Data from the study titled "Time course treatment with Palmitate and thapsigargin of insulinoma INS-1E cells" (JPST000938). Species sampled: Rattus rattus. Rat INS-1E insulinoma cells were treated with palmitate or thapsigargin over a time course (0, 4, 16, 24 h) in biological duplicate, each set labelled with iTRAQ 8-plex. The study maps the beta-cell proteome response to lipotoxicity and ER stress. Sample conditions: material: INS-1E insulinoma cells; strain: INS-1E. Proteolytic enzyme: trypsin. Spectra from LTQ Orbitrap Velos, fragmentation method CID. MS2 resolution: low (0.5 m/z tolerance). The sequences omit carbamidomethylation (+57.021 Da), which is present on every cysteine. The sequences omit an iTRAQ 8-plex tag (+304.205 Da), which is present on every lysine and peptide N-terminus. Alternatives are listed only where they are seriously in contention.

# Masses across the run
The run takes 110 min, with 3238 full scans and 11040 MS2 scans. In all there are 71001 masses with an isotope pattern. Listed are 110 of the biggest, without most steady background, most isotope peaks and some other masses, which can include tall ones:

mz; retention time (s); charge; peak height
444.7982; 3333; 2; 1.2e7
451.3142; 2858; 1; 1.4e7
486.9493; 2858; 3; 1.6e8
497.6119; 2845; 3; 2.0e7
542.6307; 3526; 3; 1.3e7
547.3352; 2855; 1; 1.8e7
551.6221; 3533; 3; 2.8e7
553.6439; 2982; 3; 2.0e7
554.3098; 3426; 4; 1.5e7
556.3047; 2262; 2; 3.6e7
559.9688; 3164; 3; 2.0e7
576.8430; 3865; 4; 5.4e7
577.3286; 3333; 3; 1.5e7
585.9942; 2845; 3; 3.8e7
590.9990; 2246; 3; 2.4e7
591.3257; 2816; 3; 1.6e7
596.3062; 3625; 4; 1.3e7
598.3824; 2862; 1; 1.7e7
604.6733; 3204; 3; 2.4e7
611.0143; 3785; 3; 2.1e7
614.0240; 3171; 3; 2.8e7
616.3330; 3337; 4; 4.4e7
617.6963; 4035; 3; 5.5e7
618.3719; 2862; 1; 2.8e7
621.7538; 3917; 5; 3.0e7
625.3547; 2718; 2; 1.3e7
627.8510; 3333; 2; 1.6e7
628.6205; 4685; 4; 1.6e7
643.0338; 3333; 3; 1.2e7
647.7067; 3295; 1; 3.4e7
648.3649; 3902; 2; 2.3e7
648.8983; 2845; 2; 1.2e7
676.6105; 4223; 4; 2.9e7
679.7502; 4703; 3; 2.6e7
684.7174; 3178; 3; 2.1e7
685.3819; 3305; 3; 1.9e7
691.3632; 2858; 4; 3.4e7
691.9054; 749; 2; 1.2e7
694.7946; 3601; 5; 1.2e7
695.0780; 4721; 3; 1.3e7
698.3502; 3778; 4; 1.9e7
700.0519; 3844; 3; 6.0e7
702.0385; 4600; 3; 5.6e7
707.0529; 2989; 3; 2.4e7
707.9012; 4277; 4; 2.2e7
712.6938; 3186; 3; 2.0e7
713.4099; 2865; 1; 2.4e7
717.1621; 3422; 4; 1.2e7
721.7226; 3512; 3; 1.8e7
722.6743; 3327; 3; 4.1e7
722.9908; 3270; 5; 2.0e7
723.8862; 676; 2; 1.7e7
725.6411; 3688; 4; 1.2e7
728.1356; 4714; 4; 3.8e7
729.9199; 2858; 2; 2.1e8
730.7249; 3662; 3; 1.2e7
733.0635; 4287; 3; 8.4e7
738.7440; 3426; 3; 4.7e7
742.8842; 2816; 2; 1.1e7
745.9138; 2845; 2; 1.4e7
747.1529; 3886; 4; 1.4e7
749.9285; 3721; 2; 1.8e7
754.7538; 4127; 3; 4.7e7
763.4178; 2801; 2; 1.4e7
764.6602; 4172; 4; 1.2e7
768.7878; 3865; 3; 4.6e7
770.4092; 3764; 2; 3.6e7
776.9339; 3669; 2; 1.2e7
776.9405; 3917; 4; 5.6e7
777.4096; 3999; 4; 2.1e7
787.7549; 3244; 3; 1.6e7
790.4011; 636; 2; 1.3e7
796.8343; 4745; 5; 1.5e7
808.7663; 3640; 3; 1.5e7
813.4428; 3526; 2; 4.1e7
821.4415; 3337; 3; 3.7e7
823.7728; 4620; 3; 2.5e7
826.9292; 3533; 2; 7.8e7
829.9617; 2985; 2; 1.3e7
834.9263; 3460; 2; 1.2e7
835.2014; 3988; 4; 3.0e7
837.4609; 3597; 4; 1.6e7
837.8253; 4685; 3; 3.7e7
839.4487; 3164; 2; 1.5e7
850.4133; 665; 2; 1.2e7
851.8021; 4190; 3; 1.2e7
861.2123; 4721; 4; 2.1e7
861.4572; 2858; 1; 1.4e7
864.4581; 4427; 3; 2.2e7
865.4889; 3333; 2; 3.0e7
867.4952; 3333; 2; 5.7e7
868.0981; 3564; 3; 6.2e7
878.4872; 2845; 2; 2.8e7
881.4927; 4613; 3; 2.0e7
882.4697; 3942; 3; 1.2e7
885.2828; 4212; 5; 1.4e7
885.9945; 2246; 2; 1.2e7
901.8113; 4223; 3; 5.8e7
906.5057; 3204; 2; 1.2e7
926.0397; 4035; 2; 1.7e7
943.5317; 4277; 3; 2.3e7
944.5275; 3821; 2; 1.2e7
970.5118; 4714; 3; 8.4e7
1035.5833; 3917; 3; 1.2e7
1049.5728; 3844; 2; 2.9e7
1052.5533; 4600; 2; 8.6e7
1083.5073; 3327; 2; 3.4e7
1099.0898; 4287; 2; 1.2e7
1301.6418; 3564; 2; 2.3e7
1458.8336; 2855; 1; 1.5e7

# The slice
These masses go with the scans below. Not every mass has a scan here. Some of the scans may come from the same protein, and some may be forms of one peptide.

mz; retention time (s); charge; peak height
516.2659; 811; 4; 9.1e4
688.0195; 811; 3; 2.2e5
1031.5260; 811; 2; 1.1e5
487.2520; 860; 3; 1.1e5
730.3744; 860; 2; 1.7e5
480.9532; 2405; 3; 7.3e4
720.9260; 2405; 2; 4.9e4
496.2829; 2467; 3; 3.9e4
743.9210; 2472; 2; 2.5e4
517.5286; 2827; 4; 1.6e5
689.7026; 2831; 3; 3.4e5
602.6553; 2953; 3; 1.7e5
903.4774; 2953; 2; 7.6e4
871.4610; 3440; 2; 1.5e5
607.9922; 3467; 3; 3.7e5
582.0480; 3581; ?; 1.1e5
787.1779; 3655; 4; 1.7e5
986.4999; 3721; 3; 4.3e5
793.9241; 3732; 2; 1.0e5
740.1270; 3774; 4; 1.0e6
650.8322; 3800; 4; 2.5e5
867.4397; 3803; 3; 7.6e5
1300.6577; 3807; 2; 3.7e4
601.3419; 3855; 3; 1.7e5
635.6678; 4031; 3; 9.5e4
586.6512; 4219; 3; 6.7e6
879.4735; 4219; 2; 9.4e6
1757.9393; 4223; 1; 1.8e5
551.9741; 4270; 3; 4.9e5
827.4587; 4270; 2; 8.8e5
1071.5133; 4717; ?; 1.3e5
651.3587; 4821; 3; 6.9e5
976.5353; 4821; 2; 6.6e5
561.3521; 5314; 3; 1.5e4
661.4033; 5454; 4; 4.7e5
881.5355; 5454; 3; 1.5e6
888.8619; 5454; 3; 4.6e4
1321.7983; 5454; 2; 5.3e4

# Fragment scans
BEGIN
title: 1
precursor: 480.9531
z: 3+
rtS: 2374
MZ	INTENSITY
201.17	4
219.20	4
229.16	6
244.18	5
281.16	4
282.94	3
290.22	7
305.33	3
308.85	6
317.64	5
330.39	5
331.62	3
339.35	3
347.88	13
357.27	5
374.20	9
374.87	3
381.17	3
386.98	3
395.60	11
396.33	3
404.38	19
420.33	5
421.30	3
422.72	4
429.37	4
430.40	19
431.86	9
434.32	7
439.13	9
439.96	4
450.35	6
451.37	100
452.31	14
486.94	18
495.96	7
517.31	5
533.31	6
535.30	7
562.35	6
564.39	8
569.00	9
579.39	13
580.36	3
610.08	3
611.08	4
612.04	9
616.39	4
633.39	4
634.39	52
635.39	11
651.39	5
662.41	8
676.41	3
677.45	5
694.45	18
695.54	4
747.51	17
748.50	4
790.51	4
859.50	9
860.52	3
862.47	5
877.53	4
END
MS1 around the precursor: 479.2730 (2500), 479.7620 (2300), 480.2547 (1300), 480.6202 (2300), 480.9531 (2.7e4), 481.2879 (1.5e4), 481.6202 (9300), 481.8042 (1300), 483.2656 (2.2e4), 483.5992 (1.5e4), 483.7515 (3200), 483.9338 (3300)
Fragment matches: 451.37 [y1], 634.39 [b3], 404.38 [y4²⁺], 694.45 [y3], 486.94 [b6-H2O²⁺], 747.51 [b4], 452.31 [y1+i], 347.88 [y3²⁺], 579.39 [y2], 635.39 [b3+i], 431.86 [b5²⁺], 374.20 [b4²⁺], 535.30 [b2], 562.35 [y2-NH3], 517.31 [b2-H2O], 862.47 [b5], 677.45 [y3-NH3], 695.54 [y3+i], 748.50 [b4+i], 616.39 [b3-H2O], 676.41 [y3-H2O], 580.36 [y2+i]
Plausible peptides: {"ETVLDQK": 0.99}

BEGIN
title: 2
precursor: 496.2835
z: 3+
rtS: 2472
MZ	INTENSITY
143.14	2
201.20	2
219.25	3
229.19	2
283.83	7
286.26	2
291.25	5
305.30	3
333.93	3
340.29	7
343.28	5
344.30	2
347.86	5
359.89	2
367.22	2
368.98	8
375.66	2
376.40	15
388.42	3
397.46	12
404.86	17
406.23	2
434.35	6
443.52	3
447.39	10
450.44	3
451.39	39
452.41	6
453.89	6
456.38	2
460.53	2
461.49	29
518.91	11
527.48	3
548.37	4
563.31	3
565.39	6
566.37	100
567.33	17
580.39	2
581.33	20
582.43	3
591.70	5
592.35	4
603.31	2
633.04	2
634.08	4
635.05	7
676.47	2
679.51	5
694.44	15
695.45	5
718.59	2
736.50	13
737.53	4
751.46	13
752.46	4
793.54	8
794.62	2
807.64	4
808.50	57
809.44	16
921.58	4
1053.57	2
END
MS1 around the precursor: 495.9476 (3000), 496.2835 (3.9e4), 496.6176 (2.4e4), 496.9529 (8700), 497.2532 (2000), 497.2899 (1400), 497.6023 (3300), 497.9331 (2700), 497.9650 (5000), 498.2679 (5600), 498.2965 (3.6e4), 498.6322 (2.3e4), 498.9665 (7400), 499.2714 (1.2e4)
Fragment matches: 566.37 [y2], 808.50 [b5], 451.39 [y1], 461.49 [b6²⁺], 581.33 [b2], 404.86 [b5²⁺], 567.33 [y2+i], 809.44 [b5+i], 694.44 [b3], 376.40 [b4²⁺], 751.46 [b4], 736.50 [y4], 397.46 [y5²⁺], 368.98 [y4²⁺], 793.54 [y5], 283.83 [y2²⁺], 340.29 [y3²⁺], 453.89 [y6²⁺], 679.51 [y3], 695.45 [b3+i], 548.37 [y2-H2O], 752.46 [b4+i], 737.53 [y4+i], 921.58 [b6], 582.43 [b2+i], 563.31 [b2-H2O], 527.48 [y7²⁺], 794.62 [y5+i], 1053.57 [y7]
Plausible peptides: {"EM[+15.9949]IGGLDK": 0.99}

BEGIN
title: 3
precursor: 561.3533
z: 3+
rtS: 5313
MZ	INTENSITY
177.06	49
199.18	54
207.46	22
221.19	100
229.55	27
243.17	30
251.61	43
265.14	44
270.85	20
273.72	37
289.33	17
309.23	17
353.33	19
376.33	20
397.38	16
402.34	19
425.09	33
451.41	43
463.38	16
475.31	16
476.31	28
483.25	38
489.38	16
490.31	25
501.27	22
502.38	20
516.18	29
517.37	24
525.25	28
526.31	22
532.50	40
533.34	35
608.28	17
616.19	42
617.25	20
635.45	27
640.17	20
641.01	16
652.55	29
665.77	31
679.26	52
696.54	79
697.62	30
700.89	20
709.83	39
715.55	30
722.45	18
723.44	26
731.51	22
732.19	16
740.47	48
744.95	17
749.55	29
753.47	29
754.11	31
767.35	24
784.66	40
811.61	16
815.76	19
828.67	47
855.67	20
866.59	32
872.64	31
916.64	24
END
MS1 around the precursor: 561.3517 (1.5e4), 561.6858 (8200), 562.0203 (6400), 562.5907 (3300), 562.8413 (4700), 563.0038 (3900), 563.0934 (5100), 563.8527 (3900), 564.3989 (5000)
Fragment matches: no ion series assigned
Plausible peptides: no confident match

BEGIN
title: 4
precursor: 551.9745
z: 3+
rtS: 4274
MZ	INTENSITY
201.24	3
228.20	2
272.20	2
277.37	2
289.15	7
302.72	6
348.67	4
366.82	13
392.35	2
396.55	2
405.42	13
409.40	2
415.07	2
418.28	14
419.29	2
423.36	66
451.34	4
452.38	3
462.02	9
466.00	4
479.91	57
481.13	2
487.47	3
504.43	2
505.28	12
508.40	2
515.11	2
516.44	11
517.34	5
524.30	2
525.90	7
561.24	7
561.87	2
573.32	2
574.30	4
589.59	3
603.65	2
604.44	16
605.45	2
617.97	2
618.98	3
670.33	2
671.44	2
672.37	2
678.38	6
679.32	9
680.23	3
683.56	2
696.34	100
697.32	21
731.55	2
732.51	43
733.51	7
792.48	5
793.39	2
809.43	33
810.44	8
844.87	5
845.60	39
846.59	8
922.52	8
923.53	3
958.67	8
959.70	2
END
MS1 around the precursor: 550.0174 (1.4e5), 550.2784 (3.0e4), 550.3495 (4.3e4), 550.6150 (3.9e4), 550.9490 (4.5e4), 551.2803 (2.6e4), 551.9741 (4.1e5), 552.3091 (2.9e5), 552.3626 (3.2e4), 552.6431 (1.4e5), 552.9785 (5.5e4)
Fragment matches: 696.34 [y5], 423.36 [b5²⁺], 479.91 [b6²⁺], 732.51 [b4], 845.60 [b5], 809.43 [y6], 697.32 [y5+i], 604.44 [b3], 418.28 [y3], 405.42 [y6²⁺], 366.82 [b4²⁺], 505.28 [b2], 679.32 [y5-NH3], 462.02 [y7²⁺], 846.59 [b5+i], 958.67 [b6], 810.44 [y6+i], 922.52 [y7], 289.15 [y2], 733.51 [b4+i], 525.90 [y8²⁺], 678.38 [y5-H2O], 348.67 [y5²⁺], 680.23 [y5-NH3+i], 618.98 [b8²⁺], 923.53 [y7+i], 605.45 [b3+i], 419.29 [y3+i], 272.20 [y2-NH3], 392.35 [b1], 959.70 [b6+i]
Plausible peptides: {"SLVQIIYDENR": 0.65, "SIVQIIYDENR": 0.35}
Leucine and isoleucine cannot be told apart here.

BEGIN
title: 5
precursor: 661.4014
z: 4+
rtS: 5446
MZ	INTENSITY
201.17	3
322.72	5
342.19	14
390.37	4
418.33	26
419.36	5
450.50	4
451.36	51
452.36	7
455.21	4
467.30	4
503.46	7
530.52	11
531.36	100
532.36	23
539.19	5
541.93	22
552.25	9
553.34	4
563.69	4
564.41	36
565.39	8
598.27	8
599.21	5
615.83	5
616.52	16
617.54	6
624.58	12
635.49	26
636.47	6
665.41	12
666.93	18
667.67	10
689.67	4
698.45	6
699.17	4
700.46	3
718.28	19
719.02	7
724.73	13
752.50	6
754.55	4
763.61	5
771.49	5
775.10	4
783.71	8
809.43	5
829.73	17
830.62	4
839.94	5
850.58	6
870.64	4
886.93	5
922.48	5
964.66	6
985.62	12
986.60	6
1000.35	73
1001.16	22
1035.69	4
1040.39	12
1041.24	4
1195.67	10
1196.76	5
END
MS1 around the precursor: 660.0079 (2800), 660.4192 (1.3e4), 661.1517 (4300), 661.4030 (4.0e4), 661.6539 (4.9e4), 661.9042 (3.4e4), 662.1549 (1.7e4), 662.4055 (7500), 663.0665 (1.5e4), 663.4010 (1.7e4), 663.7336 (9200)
Fragment matches: 531.36 [b2], 1000.35 [y16²⁺], 451.36 [y1], 564.41 [y2], 635.49 [y3], 418.33 [b1], 532.36 [b2+i], 541.93 [b7²⁺], 829.73 [y13²⁺], 616.52 [a3], 724.73 [y11²⁺], 985.62 [b6], 1040.39 [b17²⁺], 624.58 [y9²⁺], 1195.67 [b8], 565.39 [y2+i], 503.46 [a2], 452.36 [y1+i], 698.45 [b10²⁺], 964.66 [y6], 636.47 [y3+i], 850.58 [y5], 986.60 [b6+i], 1196.76 [b8+i], 419.36 [b1+i], 763.61 [y4], 870.64 [b5], 390.37 [a1]
Plausible peptides: {"LLLPEDPLISGLLNSQALK": 0.99}

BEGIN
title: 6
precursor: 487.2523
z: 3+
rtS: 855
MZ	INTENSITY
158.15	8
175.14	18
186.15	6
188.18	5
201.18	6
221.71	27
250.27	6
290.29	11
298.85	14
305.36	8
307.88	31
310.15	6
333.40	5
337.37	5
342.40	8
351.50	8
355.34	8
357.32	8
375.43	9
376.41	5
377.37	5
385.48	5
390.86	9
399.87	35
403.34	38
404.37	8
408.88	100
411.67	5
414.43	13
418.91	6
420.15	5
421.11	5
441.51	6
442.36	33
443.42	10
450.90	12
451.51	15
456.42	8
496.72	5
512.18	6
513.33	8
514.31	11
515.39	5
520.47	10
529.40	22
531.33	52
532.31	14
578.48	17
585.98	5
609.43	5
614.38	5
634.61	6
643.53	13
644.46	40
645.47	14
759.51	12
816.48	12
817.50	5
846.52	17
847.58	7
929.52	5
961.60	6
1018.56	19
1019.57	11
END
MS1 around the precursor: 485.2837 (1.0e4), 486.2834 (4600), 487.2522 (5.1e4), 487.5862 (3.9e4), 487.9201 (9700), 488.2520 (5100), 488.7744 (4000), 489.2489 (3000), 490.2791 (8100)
Fragment matches: 408.88 [b5²⁺], 531.33 [y4], 644.46 [y5], 403.34 [y3], 399.87 [b5-H2O²⁺], 442.36 [b1], 307.88 [b3²⁺], 221.71 [b1²⁺], 529.40 [b7²⁺], 1018.56 [y9], 175.14 [y1], 846.52 [y7], 532.31 [y4+i], 645.47 [y5+i], 643.53 [b9²⁺], 414.43 [a1], 816.48 [b5], 759.51 [y6], 514.31 [y4-NH3], 1019.57 [y9+i], 290.29 [y2], 443.42 [b1+i], 520.47 [b7-H2O²⁺], 158.15 [y1-NH3], 404.37 [y3+i], 513.33 [y4-H2O], 847.58 [y7+i], 250.27 [b2²⁺], 961.60 [y8], 614.38 [b3], 929.52 [b6], 817.50 [b5+i], 585.98 [b8²⁺]
Plausible peptides: {"HGDSDLQLDR": 0.99}

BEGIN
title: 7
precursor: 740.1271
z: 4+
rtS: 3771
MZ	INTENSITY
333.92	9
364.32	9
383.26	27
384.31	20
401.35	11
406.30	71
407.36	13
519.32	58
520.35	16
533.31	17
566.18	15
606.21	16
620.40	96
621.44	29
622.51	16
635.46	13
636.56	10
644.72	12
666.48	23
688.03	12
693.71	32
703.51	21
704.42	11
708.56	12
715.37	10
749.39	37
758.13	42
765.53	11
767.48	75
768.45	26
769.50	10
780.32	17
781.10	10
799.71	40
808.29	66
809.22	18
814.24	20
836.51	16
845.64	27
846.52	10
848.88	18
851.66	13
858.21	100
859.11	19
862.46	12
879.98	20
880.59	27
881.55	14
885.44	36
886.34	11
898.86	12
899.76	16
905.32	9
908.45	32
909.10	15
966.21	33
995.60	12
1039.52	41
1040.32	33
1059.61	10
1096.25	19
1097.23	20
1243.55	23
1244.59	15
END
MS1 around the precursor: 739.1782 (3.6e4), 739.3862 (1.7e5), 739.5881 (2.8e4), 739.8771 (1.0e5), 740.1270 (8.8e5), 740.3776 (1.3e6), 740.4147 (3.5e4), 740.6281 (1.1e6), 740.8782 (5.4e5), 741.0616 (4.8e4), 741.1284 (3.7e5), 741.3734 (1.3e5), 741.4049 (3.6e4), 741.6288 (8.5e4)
Fragment matches: 858.21 [b10²⁺], 620.40 [y5], 406.30 [b1 or y3], 519.32 [y4], 758.13 [b8²⁺], 1039.52 [y15²⁺], 966.21 [b12²⁺], 693.71 [y15³⁺], 908.45 [b11²⁺], 621.44 [y5+i], 880.59 [b5], 666.48 [b3], 1243.55 [y10], 1097.23 [y16²⁺], 520.35 [y4+i], 1244.59 [y10+i], 881.55 [b5+i], 995.60 [b6], 765.53 [b4]
Plausible peptides: {"TIM[+15.9949]VDDSKTVTDM[+31.9898]LMTICAR": 0.65, "TIM[+15.9949]VDDSKTVTDMLM[+31.9898]TICAR": 0.25}
Too few site-determining ions to place the modification firmly.

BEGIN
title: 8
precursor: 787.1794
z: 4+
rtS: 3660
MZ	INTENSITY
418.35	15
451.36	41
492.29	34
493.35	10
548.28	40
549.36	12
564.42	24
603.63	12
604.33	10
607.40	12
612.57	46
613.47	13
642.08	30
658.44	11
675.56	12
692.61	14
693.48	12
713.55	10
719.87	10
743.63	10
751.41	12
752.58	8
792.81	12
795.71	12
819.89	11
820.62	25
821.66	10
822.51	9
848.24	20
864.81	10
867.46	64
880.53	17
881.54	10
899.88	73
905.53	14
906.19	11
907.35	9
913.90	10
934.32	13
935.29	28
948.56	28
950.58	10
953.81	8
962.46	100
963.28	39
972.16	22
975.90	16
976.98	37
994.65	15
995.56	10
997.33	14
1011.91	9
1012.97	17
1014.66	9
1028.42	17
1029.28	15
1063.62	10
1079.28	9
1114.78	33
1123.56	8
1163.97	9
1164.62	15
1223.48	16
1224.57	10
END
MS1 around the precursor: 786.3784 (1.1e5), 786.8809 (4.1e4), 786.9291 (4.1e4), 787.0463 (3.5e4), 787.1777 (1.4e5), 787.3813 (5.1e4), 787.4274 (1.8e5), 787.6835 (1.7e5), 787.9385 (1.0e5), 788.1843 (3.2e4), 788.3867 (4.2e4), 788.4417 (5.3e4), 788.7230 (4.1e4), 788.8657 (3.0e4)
Fragment matches: 962.46 [y11²⁺], 612.57 [b8²⁺], 451.36 [y1], 548.28 [y2], 976.98 [b14²⁺], 880.53 [b5], 1223.48 [b8], 994.65 [b6], 549.36 [y2+i], 751.41 [b4], 1224.57 [b8+i], 995.56 [b6+i], 881.54 [b5+i], 913.90 [y10²⁺]
Plausible peptides: {"DAM[+15.9949]LENQTPELFQDVNKPK": 0.99}

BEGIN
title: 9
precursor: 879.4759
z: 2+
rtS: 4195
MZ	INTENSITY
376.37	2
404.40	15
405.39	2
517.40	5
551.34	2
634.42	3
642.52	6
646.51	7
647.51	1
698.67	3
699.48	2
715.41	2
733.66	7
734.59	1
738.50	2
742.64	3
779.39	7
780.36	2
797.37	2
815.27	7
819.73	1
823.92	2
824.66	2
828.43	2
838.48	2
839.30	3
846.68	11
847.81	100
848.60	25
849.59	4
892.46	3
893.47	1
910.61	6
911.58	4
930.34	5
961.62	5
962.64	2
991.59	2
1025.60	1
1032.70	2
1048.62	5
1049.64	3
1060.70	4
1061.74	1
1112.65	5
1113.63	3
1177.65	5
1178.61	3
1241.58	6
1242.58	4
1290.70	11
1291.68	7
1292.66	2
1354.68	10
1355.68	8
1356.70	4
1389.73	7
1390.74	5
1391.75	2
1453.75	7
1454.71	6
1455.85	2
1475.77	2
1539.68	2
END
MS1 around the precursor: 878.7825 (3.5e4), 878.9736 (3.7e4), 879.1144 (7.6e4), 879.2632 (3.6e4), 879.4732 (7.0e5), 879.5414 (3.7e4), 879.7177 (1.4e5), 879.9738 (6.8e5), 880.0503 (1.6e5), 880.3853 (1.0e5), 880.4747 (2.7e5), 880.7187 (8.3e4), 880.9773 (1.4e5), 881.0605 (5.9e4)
Fragment matches: 848.60 [b5], 404.40 [b1], 1354.68 [y11], 1355.68 [y11+i], 733.66 [b4], 646.51 [b3], 910.61 [y7], 517.40 [b2], 961.62 [b6], 1112.65 [y9], 849.59 [b5+i], 1060.70 [b7], 911.58 [y7+i], 1113.63 [y9+i], 405.39 [b1+i], 376.37 [a1], 962.64 [b6+i], 551.34 [y4], 734.59 [b4+i], 647.51 [b3+i], 1061.74 [b7+i]
Plausible peptides: {"VLESDLVM[+15.9949]NVYR": 0.99}

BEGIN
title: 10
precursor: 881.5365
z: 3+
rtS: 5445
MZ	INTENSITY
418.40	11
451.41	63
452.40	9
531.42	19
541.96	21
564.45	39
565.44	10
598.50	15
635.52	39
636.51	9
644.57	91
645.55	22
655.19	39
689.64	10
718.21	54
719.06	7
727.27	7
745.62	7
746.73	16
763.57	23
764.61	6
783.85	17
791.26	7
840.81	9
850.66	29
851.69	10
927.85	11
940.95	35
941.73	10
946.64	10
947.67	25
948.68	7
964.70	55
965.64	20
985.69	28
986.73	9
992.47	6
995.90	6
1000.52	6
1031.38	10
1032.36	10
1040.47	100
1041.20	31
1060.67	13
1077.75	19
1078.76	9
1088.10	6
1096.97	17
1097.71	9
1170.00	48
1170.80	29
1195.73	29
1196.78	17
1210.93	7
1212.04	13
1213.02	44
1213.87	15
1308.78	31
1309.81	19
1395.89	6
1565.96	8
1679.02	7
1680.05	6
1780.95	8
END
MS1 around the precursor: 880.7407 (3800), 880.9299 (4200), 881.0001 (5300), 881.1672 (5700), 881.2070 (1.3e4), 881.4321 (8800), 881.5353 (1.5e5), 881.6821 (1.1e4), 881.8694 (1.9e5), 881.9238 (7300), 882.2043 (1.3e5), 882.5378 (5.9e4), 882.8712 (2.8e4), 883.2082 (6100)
The same neutral mass as scan 5, at another charge and at about the same time. Shared peaks include that scan's b17²⁺, y1, y2, y3, y4, y5, y6 and y16²⁺.
Fragment matches: 1040.47 [b17²⁺], 644.57 [b3], 451.41 [y1], 964.70 [y6], 718.21 [b11-H2O²⁺], 635.52 [y3], 655.19 [b9²⁺], 564.45 [y2], 940.95 [b15²⁺], 1308.78 [b9], 850.66 [y5], 1195.73 [b8], 985.69 [b6], 947.67 [y6-NH3], 763.57 [y4], 645.55 [b3+i], 541.96 [b7²⁺], 965.64 [y6+i], 531.42 [b2], 1309.81 [b9+i], 1077.75 [y7], 783.85 [b12²⁺], 1196.78 [b8+i], 1096.97 [b18²⁺], 598.50 [b8²⁺], 1060.67 [y7-NH3], 418.40 [b1], 1031.38 [b17-H2O²⁺], 689.64 [b10-H2O²⁺], 946.64 [y6-H2O], 851.69 [y5+i], 565.44 [y2+i], 636.51 [y3+i], 452.40 [y1+i], 986.73 [b6+i], 1078.76 [y7+i], 1565.96 [b12], 727.27 [b11²⁺], 948.68 [y6-NH3+i], 745.62 [y4-H2O], 1679.02 [b13], 1680.05 [b13+i], 995.90 [b16-H2O²⁺], 1395.89 [b10], 764.61 [y4+i], 1000.52 [y16²⁺]
Plausible peptides: {"LLLPEDPLISGLLNSQALK": 0.99}

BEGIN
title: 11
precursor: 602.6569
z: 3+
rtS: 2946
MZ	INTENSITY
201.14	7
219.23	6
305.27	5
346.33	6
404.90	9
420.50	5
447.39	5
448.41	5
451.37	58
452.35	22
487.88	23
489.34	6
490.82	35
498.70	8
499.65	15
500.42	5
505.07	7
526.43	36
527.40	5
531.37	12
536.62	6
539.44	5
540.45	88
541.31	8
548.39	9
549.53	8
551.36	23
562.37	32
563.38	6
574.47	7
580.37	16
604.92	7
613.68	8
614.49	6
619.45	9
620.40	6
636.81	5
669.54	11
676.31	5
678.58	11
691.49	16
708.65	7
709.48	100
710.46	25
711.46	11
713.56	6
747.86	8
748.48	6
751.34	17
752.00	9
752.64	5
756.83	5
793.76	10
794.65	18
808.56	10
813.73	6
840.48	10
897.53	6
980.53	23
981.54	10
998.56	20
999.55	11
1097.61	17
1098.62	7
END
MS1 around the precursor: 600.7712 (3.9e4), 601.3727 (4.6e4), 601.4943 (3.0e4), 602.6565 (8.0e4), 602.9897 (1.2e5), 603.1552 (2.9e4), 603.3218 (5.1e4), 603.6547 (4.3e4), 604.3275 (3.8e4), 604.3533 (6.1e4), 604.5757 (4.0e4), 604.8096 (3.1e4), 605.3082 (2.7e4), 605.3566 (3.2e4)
Fragment matches: 709.48 [y3], 540.45 [b7-H2O²⁺], 451.37 [y1], 490.82 [b6-H2O²⁺], 562.37 [y2-H2O], 710.46 [y3+i], 980.53 [b6-H2O], 551.36 [b2], 998.56 [b6], 1097.61 [b7], 580.37 [y2], 691.49 [y3-H2O], 499.65 [b6²⁺], 678.58 [b9²⁺], 669.54 [b9-H2O²⁺ or y9-NH3²⁺], 999.55 [b6+i], 808.56 [y4], 840.48 [b4], 981.54 [b6-H2O+i], 619.45 [y8-H2O²⁺], 404.90 [y4²⁺], 548.39 [y7²⁺], 1098.62 [b7+i], 604.92 [b8-H2O²⁺], 897.53 [b5], 539.44 [y7-H2O²⁺]
Plausible peptides: {"FVCEGTVEEK": 0.99}

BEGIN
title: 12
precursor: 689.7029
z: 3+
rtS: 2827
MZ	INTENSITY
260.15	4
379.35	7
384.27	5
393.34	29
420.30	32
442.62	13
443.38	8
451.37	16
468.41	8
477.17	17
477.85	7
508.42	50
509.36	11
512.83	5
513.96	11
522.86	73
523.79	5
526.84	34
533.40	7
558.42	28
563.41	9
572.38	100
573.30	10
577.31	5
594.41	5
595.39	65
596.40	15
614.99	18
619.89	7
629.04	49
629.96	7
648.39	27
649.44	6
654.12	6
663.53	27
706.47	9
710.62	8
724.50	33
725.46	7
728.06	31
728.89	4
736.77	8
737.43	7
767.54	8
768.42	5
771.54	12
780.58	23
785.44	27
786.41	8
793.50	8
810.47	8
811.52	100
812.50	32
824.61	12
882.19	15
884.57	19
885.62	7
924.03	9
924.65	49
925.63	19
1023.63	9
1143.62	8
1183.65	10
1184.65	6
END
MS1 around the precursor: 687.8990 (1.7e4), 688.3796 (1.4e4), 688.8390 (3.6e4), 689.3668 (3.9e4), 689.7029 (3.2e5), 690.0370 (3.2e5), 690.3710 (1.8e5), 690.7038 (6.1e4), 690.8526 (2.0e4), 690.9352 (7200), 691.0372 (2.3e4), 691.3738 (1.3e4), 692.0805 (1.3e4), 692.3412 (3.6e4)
Fragment matches: 572.38 [b7²⁺], 811.52 [y5], 522.86 [b6²⁺], 595.39 [y3], 508.42 [y2], 924.65 [y6], 629.04 [b8²⁺], 724.50 [y4], 812.50 [y5+i], 420.30 [b1], 728.06 [b10-H2O²⁺], 393.34 [b4²⁺], 785.44 [b4], 648.39 [b3], 663.53 [b9-H2O²⁺], 780.58 [b11²⁺], 884.57 [b5], 925.63 [y6+i], 451.37 [y1], 596.40 [y3+i], 824.61 [y12²⁺], 771.54 [b11-H2O²⁺], 509.36 [y2+i], 513.96 [b6-H2O²⁺], 1183.65 [y8], 563.41 [b7-H2O²⁺], 1023.63 [y7], 706.47 [y4-H2O], 786.41 [b4+i], 710.62 [y10²⁺], 767.54 [b4-H2O], 793.50 [y5-H2O], 1143.62 [b7], 619.89 [b8-H2O²⁺], 533.40 [b2], 725.46 [y4+i], 885.62 [b5+i], 1184.65 [y8+i], 649.44 [b3+i]
Plausible peptides: {"DLN[+0.9840]HVCVISESGK": 0.98}

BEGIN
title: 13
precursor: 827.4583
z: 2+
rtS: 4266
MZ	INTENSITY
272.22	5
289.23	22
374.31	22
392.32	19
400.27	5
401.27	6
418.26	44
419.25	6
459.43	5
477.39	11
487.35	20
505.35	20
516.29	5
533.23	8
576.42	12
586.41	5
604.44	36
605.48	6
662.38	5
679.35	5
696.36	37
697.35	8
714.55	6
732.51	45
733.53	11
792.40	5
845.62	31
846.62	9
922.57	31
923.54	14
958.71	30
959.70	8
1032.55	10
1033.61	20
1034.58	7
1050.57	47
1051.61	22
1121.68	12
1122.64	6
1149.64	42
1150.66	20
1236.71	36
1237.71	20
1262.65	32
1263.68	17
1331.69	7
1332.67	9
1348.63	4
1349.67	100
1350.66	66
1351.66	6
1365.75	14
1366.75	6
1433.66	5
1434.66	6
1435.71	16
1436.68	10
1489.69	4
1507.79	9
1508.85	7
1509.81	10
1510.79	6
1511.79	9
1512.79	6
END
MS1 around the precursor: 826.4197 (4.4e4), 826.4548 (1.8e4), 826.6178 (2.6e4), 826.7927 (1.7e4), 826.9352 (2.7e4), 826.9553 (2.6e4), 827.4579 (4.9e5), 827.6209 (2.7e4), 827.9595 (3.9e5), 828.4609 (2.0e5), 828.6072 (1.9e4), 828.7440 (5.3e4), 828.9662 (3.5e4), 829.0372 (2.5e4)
Fragment matches: 1050.57 [y8], 732.51 [b4], 418.26 [y3], 1149.64 [y9], 696.36 [y5], 1236.71 [b8], 604.44 [b3], 1262.65 [y10], 922.57 [y7], 845.62 [b5], 958.71 [b6], 289.23 [y2], 1051.61 [y8+i], 1237.71 [b8+i], 1150.66 [y9+i], 487.35 [b2-H2O], 505.35 [b2], 1033.61 [y8-NH3], 392.32 [b1], 1263.68 [y10+i], 923.54 [y7+i], 1365.75 [b9], 1121.68 [b7], 576.42 [a3], 733.53 [b4+i], 477.39 [a2], 1032.55 [y8-H2O], 846.62 [b5+i], 959.70 [b6+i], 533.23 [y4], 697.35 [y5+i], 1034.58 [y8-NH3+i], 1366.75 [b9+i], 419.25 [y3+i], 1122.64 [b7+i], 401.27 [y3-NH3], 714.55 [b4-H2O], 605.48 [b3+i], 272.22 [y2-NH3], 679.35 [y5-NH3], 792.40 [y6-NH3], 400.27 [y3-H2O], 516.29 [y4-NH3], 586.41 [b3-H2O]
Plausible peptides: {"SLVQIIYDENR": 0.65, "SIVQIIYDENR": 0.35}
Leucine and isoleucine cannot be told apart here.

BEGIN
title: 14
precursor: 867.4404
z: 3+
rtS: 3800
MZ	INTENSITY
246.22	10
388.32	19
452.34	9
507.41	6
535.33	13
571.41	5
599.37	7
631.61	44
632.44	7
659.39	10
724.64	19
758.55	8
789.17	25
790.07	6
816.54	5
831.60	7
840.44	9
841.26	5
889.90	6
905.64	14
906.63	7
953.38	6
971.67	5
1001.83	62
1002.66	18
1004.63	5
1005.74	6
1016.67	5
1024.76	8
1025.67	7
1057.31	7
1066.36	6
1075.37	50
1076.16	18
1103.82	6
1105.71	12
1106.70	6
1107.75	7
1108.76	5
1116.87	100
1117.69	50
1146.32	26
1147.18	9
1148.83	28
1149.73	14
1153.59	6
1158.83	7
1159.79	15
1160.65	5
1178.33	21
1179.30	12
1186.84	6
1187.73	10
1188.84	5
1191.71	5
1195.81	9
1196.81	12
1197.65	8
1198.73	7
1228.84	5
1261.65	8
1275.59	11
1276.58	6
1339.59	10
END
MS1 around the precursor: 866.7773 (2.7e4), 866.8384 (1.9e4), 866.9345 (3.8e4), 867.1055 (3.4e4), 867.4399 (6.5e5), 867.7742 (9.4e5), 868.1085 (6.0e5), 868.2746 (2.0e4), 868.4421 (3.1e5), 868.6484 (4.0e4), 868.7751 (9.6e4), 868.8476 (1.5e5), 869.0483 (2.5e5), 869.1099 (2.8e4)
Fragment matches: 1001.83 [y18²⁺], 1075.37 [y19²⁺], 631.61 [y11²⁺], 789.17 [y14²⁺], 1178.33 [b18²⁺], 724.64 [y13²⁺], 905.64 [y8], 1105.71 [y10], 1339.59 [b9], 246.22 [y2], 659.39 [y6], 452.34 [b1], 758.55 [y7], 1261.65 [y11], 1024.76 [b6], 906.63 [y8+i], 1057.31 [b16²⁺], 599.37 [b2], 1153.59 [b7], 1106.70 [y10+i], 971.67 [b14²⁺], 1004.63 [y9], 571.41 [a2]
Plausible peptides: {"M[+15.9949]FPAQEEADRTVFVGNLEAR": 0.99}

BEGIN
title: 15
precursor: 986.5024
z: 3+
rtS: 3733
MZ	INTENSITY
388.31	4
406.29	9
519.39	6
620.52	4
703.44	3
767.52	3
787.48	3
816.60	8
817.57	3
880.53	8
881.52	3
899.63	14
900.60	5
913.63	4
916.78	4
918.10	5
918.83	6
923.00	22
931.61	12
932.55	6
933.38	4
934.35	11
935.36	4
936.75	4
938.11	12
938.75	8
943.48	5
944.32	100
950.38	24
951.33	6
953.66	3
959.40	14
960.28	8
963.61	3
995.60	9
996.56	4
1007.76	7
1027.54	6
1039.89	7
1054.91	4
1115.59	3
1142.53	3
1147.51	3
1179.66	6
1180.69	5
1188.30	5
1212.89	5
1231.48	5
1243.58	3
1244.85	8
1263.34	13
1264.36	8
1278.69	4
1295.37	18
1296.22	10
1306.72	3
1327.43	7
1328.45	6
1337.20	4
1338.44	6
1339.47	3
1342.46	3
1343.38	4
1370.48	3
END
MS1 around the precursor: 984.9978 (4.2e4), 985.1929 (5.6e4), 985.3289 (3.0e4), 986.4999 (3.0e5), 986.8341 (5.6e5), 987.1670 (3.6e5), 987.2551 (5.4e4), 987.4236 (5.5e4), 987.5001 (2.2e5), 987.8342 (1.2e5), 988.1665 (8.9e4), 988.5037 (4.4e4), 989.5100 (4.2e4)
Fragment matches: 899.63 [b11-H2O²⁺], 406.29 [y3 or b1], 995.60 [b6], 938.75 [y13²⁺], 880.53 [b5], 1027.54 [y8], 996.56 [b6+i], 1142.53 [y9], 1243.58 [y10], 881.52 [b5+i]
Plausible peptides: {"TIM[+15.9949]VDDSKTVTDM[+31.9898]LMTICAR": 0.20, "TIM[+15.9949]VDDSKTVTDMLM[+31.9898]TICAR": 0.15}
Too few site-determining ions to place the modification firmly.

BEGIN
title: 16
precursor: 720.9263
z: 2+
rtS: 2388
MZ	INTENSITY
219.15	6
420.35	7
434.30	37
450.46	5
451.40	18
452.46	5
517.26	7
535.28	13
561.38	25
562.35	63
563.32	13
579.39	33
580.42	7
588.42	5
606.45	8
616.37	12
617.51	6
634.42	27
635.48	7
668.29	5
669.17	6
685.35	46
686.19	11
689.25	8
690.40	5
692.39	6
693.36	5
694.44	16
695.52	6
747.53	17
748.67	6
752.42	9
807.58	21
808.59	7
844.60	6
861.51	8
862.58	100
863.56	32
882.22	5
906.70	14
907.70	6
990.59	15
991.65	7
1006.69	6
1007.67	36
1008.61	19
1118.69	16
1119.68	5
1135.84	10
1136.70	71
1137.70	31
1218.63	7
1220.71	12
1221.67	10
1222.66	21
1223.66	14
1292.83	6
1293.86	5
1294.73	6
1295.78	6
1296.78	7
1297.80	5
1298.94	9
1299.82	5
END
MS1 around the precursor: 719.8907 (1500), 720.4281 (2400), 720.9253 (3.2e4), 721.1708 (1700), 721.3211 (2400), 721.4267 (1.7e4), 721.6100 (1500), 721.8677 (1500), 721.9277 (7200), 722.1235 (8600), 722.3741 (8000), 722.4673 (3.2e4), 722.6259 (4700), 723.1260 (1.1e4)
Same neutral mass as scan 1, at another charge and at about the same time. The peaks in common include that scan's b2, b3, b4, b5, y1, y2 and y3.
Fragment matches: 862.58 [b5], 434.30 [b1], 1007.67 [y6], 579.39 [y2], 863.56 [b5+i], 634.42 [b3], 561.38 [y2-H2O], 807.58 [y4], 1008.61 [y6+i], 451.40 [y1], 747.53 [b4], 694.44 [y3], 990.59 [b6], 906.70 [y5], 535.28 [b2], 616.37 [b3-H2O], 606.45 [a3], 635.48 [b3+i], 517.26 [b2-H2O], 580.42 [y2+i], 808.59 [y4+i], 991.65 [b6+i], 907.70 [y5+i], 748.67 [b4+i], 844.60 [b5-H2O], 617.51 [b3-H2O+i], 695.52 [y3+i], 452.46 [y1+i]
Plausible peptides: {"ETVLDQK": 0.99}

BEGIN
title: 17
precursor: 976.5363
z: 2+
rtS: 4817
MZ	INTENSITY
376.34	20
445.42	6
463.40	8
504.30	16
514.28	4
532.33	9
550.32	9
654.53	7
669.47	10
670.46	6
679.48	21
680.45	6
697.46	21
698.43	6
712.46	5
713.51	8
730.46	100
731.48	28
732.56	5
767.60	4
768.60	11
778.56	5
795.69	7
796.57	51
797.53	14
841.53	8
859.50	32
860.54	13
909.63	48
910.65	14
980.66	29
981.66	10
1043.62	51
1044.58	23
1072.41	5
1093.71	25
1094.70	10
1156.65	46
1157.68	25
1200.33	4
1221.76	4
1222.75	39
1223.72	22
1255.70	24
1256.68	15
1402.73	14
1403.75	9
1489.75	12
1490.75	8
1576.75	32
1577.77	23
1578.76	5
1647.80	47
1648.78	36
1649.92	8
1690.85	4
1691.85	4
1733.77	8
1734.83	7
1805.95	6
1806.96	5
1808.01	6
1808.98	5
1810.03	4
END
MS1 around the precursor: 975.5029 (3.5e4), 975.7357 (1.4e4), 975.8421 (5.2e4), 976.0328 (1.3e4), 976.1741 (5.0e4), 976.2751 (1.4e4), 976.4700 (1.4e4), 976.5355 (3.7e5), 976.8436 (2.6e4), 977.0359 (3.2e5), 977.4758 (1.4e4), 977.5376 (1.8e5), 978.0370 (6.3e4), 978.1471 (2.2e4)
Fragment matches: 730.46 [y6], 1043.62 [y9], 796.57 [b5], 909.63 [b6], 1156.65 [y10], 1222.75 [b9], 859.50 [y7], 1576.75 [y14], 980.66 [b7], 731.48 [y6+i], 1093.71 [b8], 1157.68 [y10+i], 1255.70 [y11], 1577.77 [y14+i], 1044.58 [y9+i], 1223.72 [b9+i], 679.48 [b4-H2O], 697.46 [b4], 376.34 [b1], 504.30 [y4], 1256.68 [y11+i], 910.65 [b6+i], 1402.73 [y12], 797.53 [b5+i], 860.54 [y7+i], 1489.75 [y13], 768.60 [a5], 1094.70 [b8+i], 981.66 [b7+i], 669.47 [a4], 532.33 [b3-H2O], 1403.75 [y12+i], 550.32 [b3], 1490.75 [y13+i], 841.53 [y7-H2O], 713.51 [y6-NH3], 463.40 [b2], 698.43 [b4+i], 445.42 [b2-H2O], 778.56 [b5-H2O], 712.46 [y6-H2O], 1690.85 [b13], 1691.85 [b13+i]
Plausible peptides: {"ASSFVLALEPELESR": 0.99}

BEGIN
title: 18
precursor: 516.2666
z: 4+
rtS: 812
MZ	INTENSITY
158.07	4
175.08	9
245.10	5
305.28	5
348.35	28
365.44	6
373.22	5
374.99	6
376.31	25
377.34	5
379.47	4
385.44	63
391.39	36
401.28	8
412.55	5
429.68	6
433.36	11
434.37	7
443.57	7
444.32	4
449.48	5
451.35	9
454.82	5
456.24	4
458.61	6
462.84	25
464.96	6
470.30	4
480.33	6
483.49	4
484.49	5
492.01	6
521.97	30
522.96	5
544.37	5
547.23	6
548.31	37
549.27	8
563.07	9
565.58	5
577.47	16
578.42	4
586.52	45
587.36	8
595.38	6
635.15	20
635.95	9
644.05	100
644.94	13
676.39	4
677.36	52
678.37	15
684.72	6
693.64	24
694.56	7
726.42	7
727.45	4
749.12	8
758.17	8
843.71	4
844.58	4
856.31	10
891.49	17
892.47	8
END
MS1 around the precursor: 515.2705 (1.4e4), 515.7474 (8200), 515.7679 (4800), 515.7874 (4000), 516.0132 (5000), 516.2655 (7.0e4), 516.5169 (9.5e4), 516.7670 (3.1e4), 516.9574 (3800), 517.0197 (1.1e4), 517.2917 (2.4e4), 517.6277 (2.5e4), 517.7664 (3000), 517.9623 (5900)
Fragment matches: 644.05 [y10²⁺], 677.36 [b4], 586.52 [y9²⁺], 548.31 [b3], 391.39 [y9³⁺], 521.97 [y8²⁺], 348.35 [a1 or y8³⁺], 462.84 [y11³⁺], 376.31 [b1], 693.64 [y11²⁺], 891.49 [b6], 577.47 [y9-H2O²⁺], 678.37 [b4+i], 433.36 [b2], 175.08 [y1], 563.07 [y14³⁺], 549.27 [b3+i], 892.47 [b6+i], 377.34 [b1+i], 444.32 [y3]
Plausible peptides: {"AGDEVDEPSERERLR": 0.99}

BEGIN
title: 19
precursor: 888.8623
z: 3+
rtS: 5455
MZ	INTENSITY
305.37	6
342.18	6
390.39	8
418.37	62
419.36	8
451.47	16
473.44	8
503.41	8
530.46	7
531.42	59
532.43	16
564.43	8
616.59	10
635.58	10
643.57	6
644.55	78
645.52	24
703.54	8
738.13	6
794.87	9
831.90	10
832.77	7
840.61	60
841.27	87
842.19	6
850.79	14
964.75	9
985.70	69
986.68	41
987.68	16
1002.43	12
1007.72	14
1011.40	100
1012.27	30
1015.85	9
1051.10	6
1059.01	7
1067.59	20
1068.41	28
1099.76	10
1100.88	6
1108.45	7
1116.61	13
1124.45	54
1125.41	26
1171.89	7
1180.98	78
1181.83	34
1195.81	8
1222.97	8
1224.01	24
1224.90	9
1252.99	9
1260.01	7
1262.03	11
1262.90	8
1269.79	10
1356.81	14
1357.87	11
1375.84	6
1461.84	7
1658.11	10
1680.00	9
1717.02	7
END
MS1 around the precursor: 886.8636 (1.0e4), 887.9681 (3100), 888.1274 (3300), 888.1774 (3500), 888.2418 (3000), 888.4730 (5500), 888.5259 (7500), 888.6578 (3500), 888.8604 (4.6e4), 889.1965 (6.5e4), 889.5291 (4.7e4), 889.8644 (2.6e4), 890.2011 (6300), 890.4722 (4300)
Fragment matches: no ion series assigned
Plausible peptides: unknown

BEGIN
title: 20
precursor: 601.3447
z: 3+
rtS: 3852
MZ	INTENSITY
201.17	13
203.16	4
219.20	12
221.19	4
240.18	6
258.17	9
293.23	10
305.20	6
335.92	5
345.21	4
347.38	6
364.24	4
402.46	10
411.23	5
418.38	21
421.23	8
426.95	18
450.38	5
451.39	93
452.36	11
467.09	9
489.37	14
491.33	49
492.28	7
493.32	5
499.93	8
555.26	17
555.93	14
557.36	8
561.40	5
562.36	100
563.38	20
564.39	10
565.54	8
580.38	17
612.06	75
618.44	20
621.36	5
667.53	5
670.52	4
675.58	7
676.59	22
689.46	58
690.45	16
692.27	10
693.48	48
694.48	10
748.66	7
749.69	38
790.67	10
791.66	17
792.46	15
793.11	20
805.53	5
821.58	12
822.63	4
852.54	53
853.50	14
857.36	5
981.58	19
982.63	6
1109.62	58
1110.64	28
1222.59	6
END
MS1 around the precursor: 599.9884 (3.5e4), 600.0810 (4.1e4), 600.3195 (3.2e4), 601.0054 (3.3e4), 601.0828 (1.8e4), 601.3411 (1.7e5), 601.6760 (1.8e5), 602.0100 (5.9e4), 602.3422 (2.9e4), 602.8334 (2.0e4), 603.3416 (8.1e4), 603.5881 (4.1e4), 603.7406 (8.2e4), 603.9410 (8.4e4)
Fragment matches: 562.36 [y2-H2O], 451.39 [y1], 612.06 [b8²⁺], 1109.62 [b7], 689.46 [b4], 852.54 [b5], 491.33 [b6²⁺], 693.48 [y3], 1110.64 [b7+i], 676.59 [b9²⁺], 418.38 [b1], 618.44 [b3], 981.58 [b6], 426.95 [b5²⁺], 555.26 [b7²⁺], 580.38 [y2], 690.45 [b4+i], 853.50 [b5+i], 489.37 [b2], 821.58 [y4], 452.36 [y1+i], 694.48 [y3+i], 557.36 [y6²⁺], 347.38 [y3²⁺], 1222.59 [b8], 982.63 [b6+i], 667.53 [b9-H2O²⁺], 411.23 [y4²⁺], 822.63 [y4+i]
Plausible peptides: {"LAEAYEQIEK": 0.99}

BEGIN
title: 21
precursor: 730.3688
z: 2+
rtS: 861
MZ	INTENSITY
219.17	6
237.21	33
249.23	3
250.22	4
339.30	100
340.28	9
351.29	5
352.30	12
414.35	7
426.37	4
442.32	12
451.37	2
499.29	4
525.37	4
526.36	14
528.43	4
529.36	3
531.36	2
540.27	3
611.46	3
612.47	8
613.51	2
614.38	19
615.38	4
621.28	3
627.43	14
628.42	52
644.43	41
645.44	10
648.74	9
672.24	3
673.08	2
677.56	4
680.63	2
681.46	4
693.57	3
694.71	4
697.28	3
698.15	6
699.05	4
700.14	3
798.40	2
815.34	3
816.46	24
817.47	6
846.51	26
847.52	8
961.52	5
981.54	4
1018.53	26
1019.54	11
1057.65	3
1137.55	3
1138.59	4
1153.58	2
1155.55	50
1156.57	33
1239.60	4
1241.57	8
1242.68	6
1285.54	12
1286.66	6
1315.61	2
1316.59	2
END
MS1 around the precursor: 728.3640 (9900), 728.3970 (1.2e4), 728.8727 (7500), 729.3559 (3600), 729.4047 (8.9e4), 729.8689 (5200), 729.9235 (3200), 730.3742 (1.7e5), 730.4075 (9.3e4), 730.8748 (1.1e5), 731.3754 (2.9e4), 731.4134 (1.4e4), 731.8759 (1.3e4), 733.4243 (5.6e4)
Same neutral mass as scan 6, at another charge and at about the same time. Shared peaks include that scan's b1, b3, b5, y4, y5, y7, y8 and y9.
Fragment matches: 644.43 [y5], 846.51 [y7], 1018.53 [y9], 816.46 [b5], 614.38 [b3], 627.43 [y5-NH3], 442.32 [b1], 1285.54 [b9], 1019.54 [y9+i], 645.44 [y5+i], 847.52 [y7+i], 414.35 [a1], 817.47 [b5+i], 1286.66 [b9+i], 961.52 [y8], 615.38 [b3+i], 499.29 [b2], 1057.65 [b7], 798.40 [b5-H2O], 1153.58 [b8-NH3], 531.36 [y4]
Plausible peptides: {"HGDSDLQLDR": 0.90}

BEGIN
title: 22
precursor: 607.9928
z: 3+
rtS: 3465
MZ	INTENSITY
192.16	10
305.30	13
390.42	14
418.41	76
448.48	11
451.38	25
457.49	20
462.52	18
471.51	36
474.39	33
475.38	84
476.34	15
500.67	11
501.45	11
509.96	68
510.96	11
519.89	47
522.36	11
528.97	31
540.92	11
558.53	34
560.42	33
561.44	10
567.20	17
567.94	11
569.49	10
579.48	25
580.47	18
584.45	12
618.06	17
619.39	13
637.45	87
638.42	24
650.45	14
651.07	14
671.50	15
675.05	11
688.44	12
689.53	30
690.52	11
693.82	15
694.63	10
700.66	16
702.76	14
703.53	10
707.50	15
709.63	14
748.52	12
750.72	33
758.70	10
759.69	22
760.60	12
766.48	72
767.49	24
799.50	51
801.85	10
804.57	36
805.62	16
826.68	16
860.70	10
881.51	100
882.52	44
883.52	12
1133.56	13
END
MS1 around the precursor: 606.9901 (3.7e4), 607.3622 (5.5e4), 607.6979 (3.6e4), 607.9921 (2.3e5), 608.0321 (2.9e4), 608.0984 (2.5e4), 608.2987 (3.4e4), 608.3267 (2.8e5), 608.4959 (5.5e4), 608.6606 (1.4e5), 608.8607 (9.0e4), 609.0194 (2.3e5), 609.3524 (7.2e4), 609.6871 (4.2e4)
Fragment matches: 881.51 [y7], 637.45 [y5], 475.38 [b2], 418.41 [b1], 766.48 [y6], 509.96 [y8²⁺], 519.89 [b7-H2O²⁺], 882.52 [y7+i], 804.57 [b5], 471.51 [b6²⁺], 560.42 [a3], 474.39 [y4], 528.97 [b7²⁺], 689.53 [b4], 638.42 [y5+i], 767.49 [y6+i], 462.52 [b6-H2O²⁺], 618.06 [y10²⁺], 567.20 [y9²⁺], 805.62 [b5+i], 671.50 [b4-H2O], 476.34 [b2+i], 390.42 [a1], 709.63 [b10-H2O²⁺], 619.39 [y5-H2O], 1133.56 [y9], 748.52 [y6-H2O], 584.45 [b8-H2O²⁺], 690.52 [b4+i], 675.05 [b9²⁺]
Plausible peptides: {"IGITN[+0.9840]HDEYSLVR": 0.99}

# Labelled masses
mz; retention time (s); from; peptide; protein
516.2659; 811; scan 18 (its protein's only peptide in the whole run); AGDEVDEPSERERLR; Zfp512 (rests on one peptide)
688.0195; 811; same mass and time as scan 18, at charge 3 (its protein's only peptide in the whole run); AGDEVDEPSERERLR; Zfp512 (rests on one peptide)
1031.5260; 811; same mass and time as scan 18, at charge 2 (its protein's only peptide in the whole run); AGDEVDEPSERERLR; Zfp512 (rests on one peptide)
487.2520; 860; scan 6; HGDSDLQLDR; Tubb5
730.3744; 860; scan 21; HGDSDLQLDR; Tubb5
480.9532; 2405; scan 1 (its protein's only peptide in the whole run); ETVLDQK; Map1a (rests on one peptide)
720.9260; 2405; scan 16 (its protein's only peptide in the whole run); ETVLDQK; Map1a (rests on one peptide)
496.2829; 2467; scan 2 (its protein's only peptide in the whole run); EM[+15.9949]IGGLDK; Psmc5 (rests on one peptide)
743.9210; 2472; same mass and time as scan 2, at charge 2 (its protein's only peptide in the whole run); EM[+15.9949]IGGLDK; Psmc5 (rests on one peptide)
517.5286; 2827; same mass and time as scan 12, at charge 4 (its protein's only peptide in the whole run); DLN[+0.9840]HVCVISESGK; Hprt1 (rests on one peptide)
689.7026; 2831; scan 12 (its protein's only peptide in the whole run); DLN[+0.9840]HVCVISESGK; Hprt1 (rests on one peptide)
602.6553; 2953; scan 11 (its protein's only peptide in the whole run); FVCEGTVEEK; Ttf2 (rests on one peptide)
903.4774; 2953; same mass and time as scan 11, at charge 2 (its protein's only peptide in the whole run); FVCEGTVEEK; Ttf2 (rests on one peptide)
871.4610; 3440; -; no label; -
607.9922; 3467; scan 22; IGITN[+0.9840]HDEYSLVR; Tln1
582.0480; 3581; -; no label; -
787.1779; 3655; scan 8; DAM[+15.9949]LENQTPELFQDVNKPK; Fasn
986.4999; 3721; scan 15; TIM[+15.9949]VDDSKTVTDM[+31.9898]LMTICAR (only a guess); Tln1, if the peptide is right
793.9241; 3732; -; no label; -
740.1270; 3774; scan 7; TIM[+15.9949]VDDSKTVTDM[+31.9898]LMTICAR (site uncertain); Tln1
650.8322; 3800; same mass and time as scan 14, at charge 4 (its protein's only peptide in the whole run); M[+15.9949]FPAQEEADRTVFVGNLEAR; Splicing regulator RBM11 (A6JL14) (rests on one peptide)
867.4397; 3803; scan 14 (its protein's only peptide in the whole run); M[+15.9949]FPAQEEADRTVFVGNLEAR; Splicing regulator RBM11 (A6JL14) (rests on one peptide)
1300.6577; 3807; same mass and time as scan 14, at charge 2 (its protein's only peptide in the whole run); M[+15.9949]FPAQEEADRTVFVGNLEAR; Splicing regulator RBM11 (A6JL14) (rests on one peptide)
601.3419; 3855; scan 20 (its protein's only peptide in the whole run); LAEAYEQIEK; Atp11a (rests on one peptide)
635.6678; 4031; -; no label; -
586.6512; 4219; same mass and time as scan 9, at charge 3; VLESDLVM[+15.9949]NVYR; Fasn
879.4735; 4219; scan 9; VLESDLVM[+15.9949]NVYR; Fasn
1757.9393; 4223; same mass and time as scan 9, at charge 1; VLESDLVM[+15.9949]NVYR; Fasn
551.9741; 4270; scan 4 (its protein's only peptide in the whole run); SLVQIIYDENR (I or L uncertain); Ncor2 (rests on one peptide)
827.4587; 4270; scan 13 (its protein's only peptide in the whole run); SLVQIIYDENR (I or L uncertain); Ncor2 (rests on one peptide)
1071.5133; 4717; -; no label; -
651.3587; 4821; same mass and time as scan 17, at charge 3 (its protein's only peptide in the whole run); ASSFVLALEPELESR; Rpn1 (rests on one peptide)
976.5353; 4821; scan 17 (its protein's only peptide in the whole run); ASSFVLALEPELESR; Rpn1 (rests on one peptide)
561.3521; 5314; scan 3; no label; -
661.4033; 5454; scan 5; LLLPEDPLISGLLNSQALK; Fasn
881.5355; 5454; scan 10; LLLPEDPLISGLLNSQALK; Fasn
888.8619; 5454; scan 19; no label; -
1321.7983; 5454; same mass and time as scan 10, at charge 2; LLLPEDPLISGLLNSQALK; Fasn

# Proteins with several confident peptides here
- Scans 5, 8, 9 and 10: 3 peptides of Fatty acid synthase (Fasn, P12785, Rattus norvegicus). These scans cover residues 1202-1220, 1489-1500 and 1971-1989 of its 2505 residues.
- Scans 7 and 22: 2 peptides of Talin 1 (Tln1, G3V852, Rattus norvegicus). These scans cover residues 99-131 of its 2590 residues. Scan 15 may belong here too.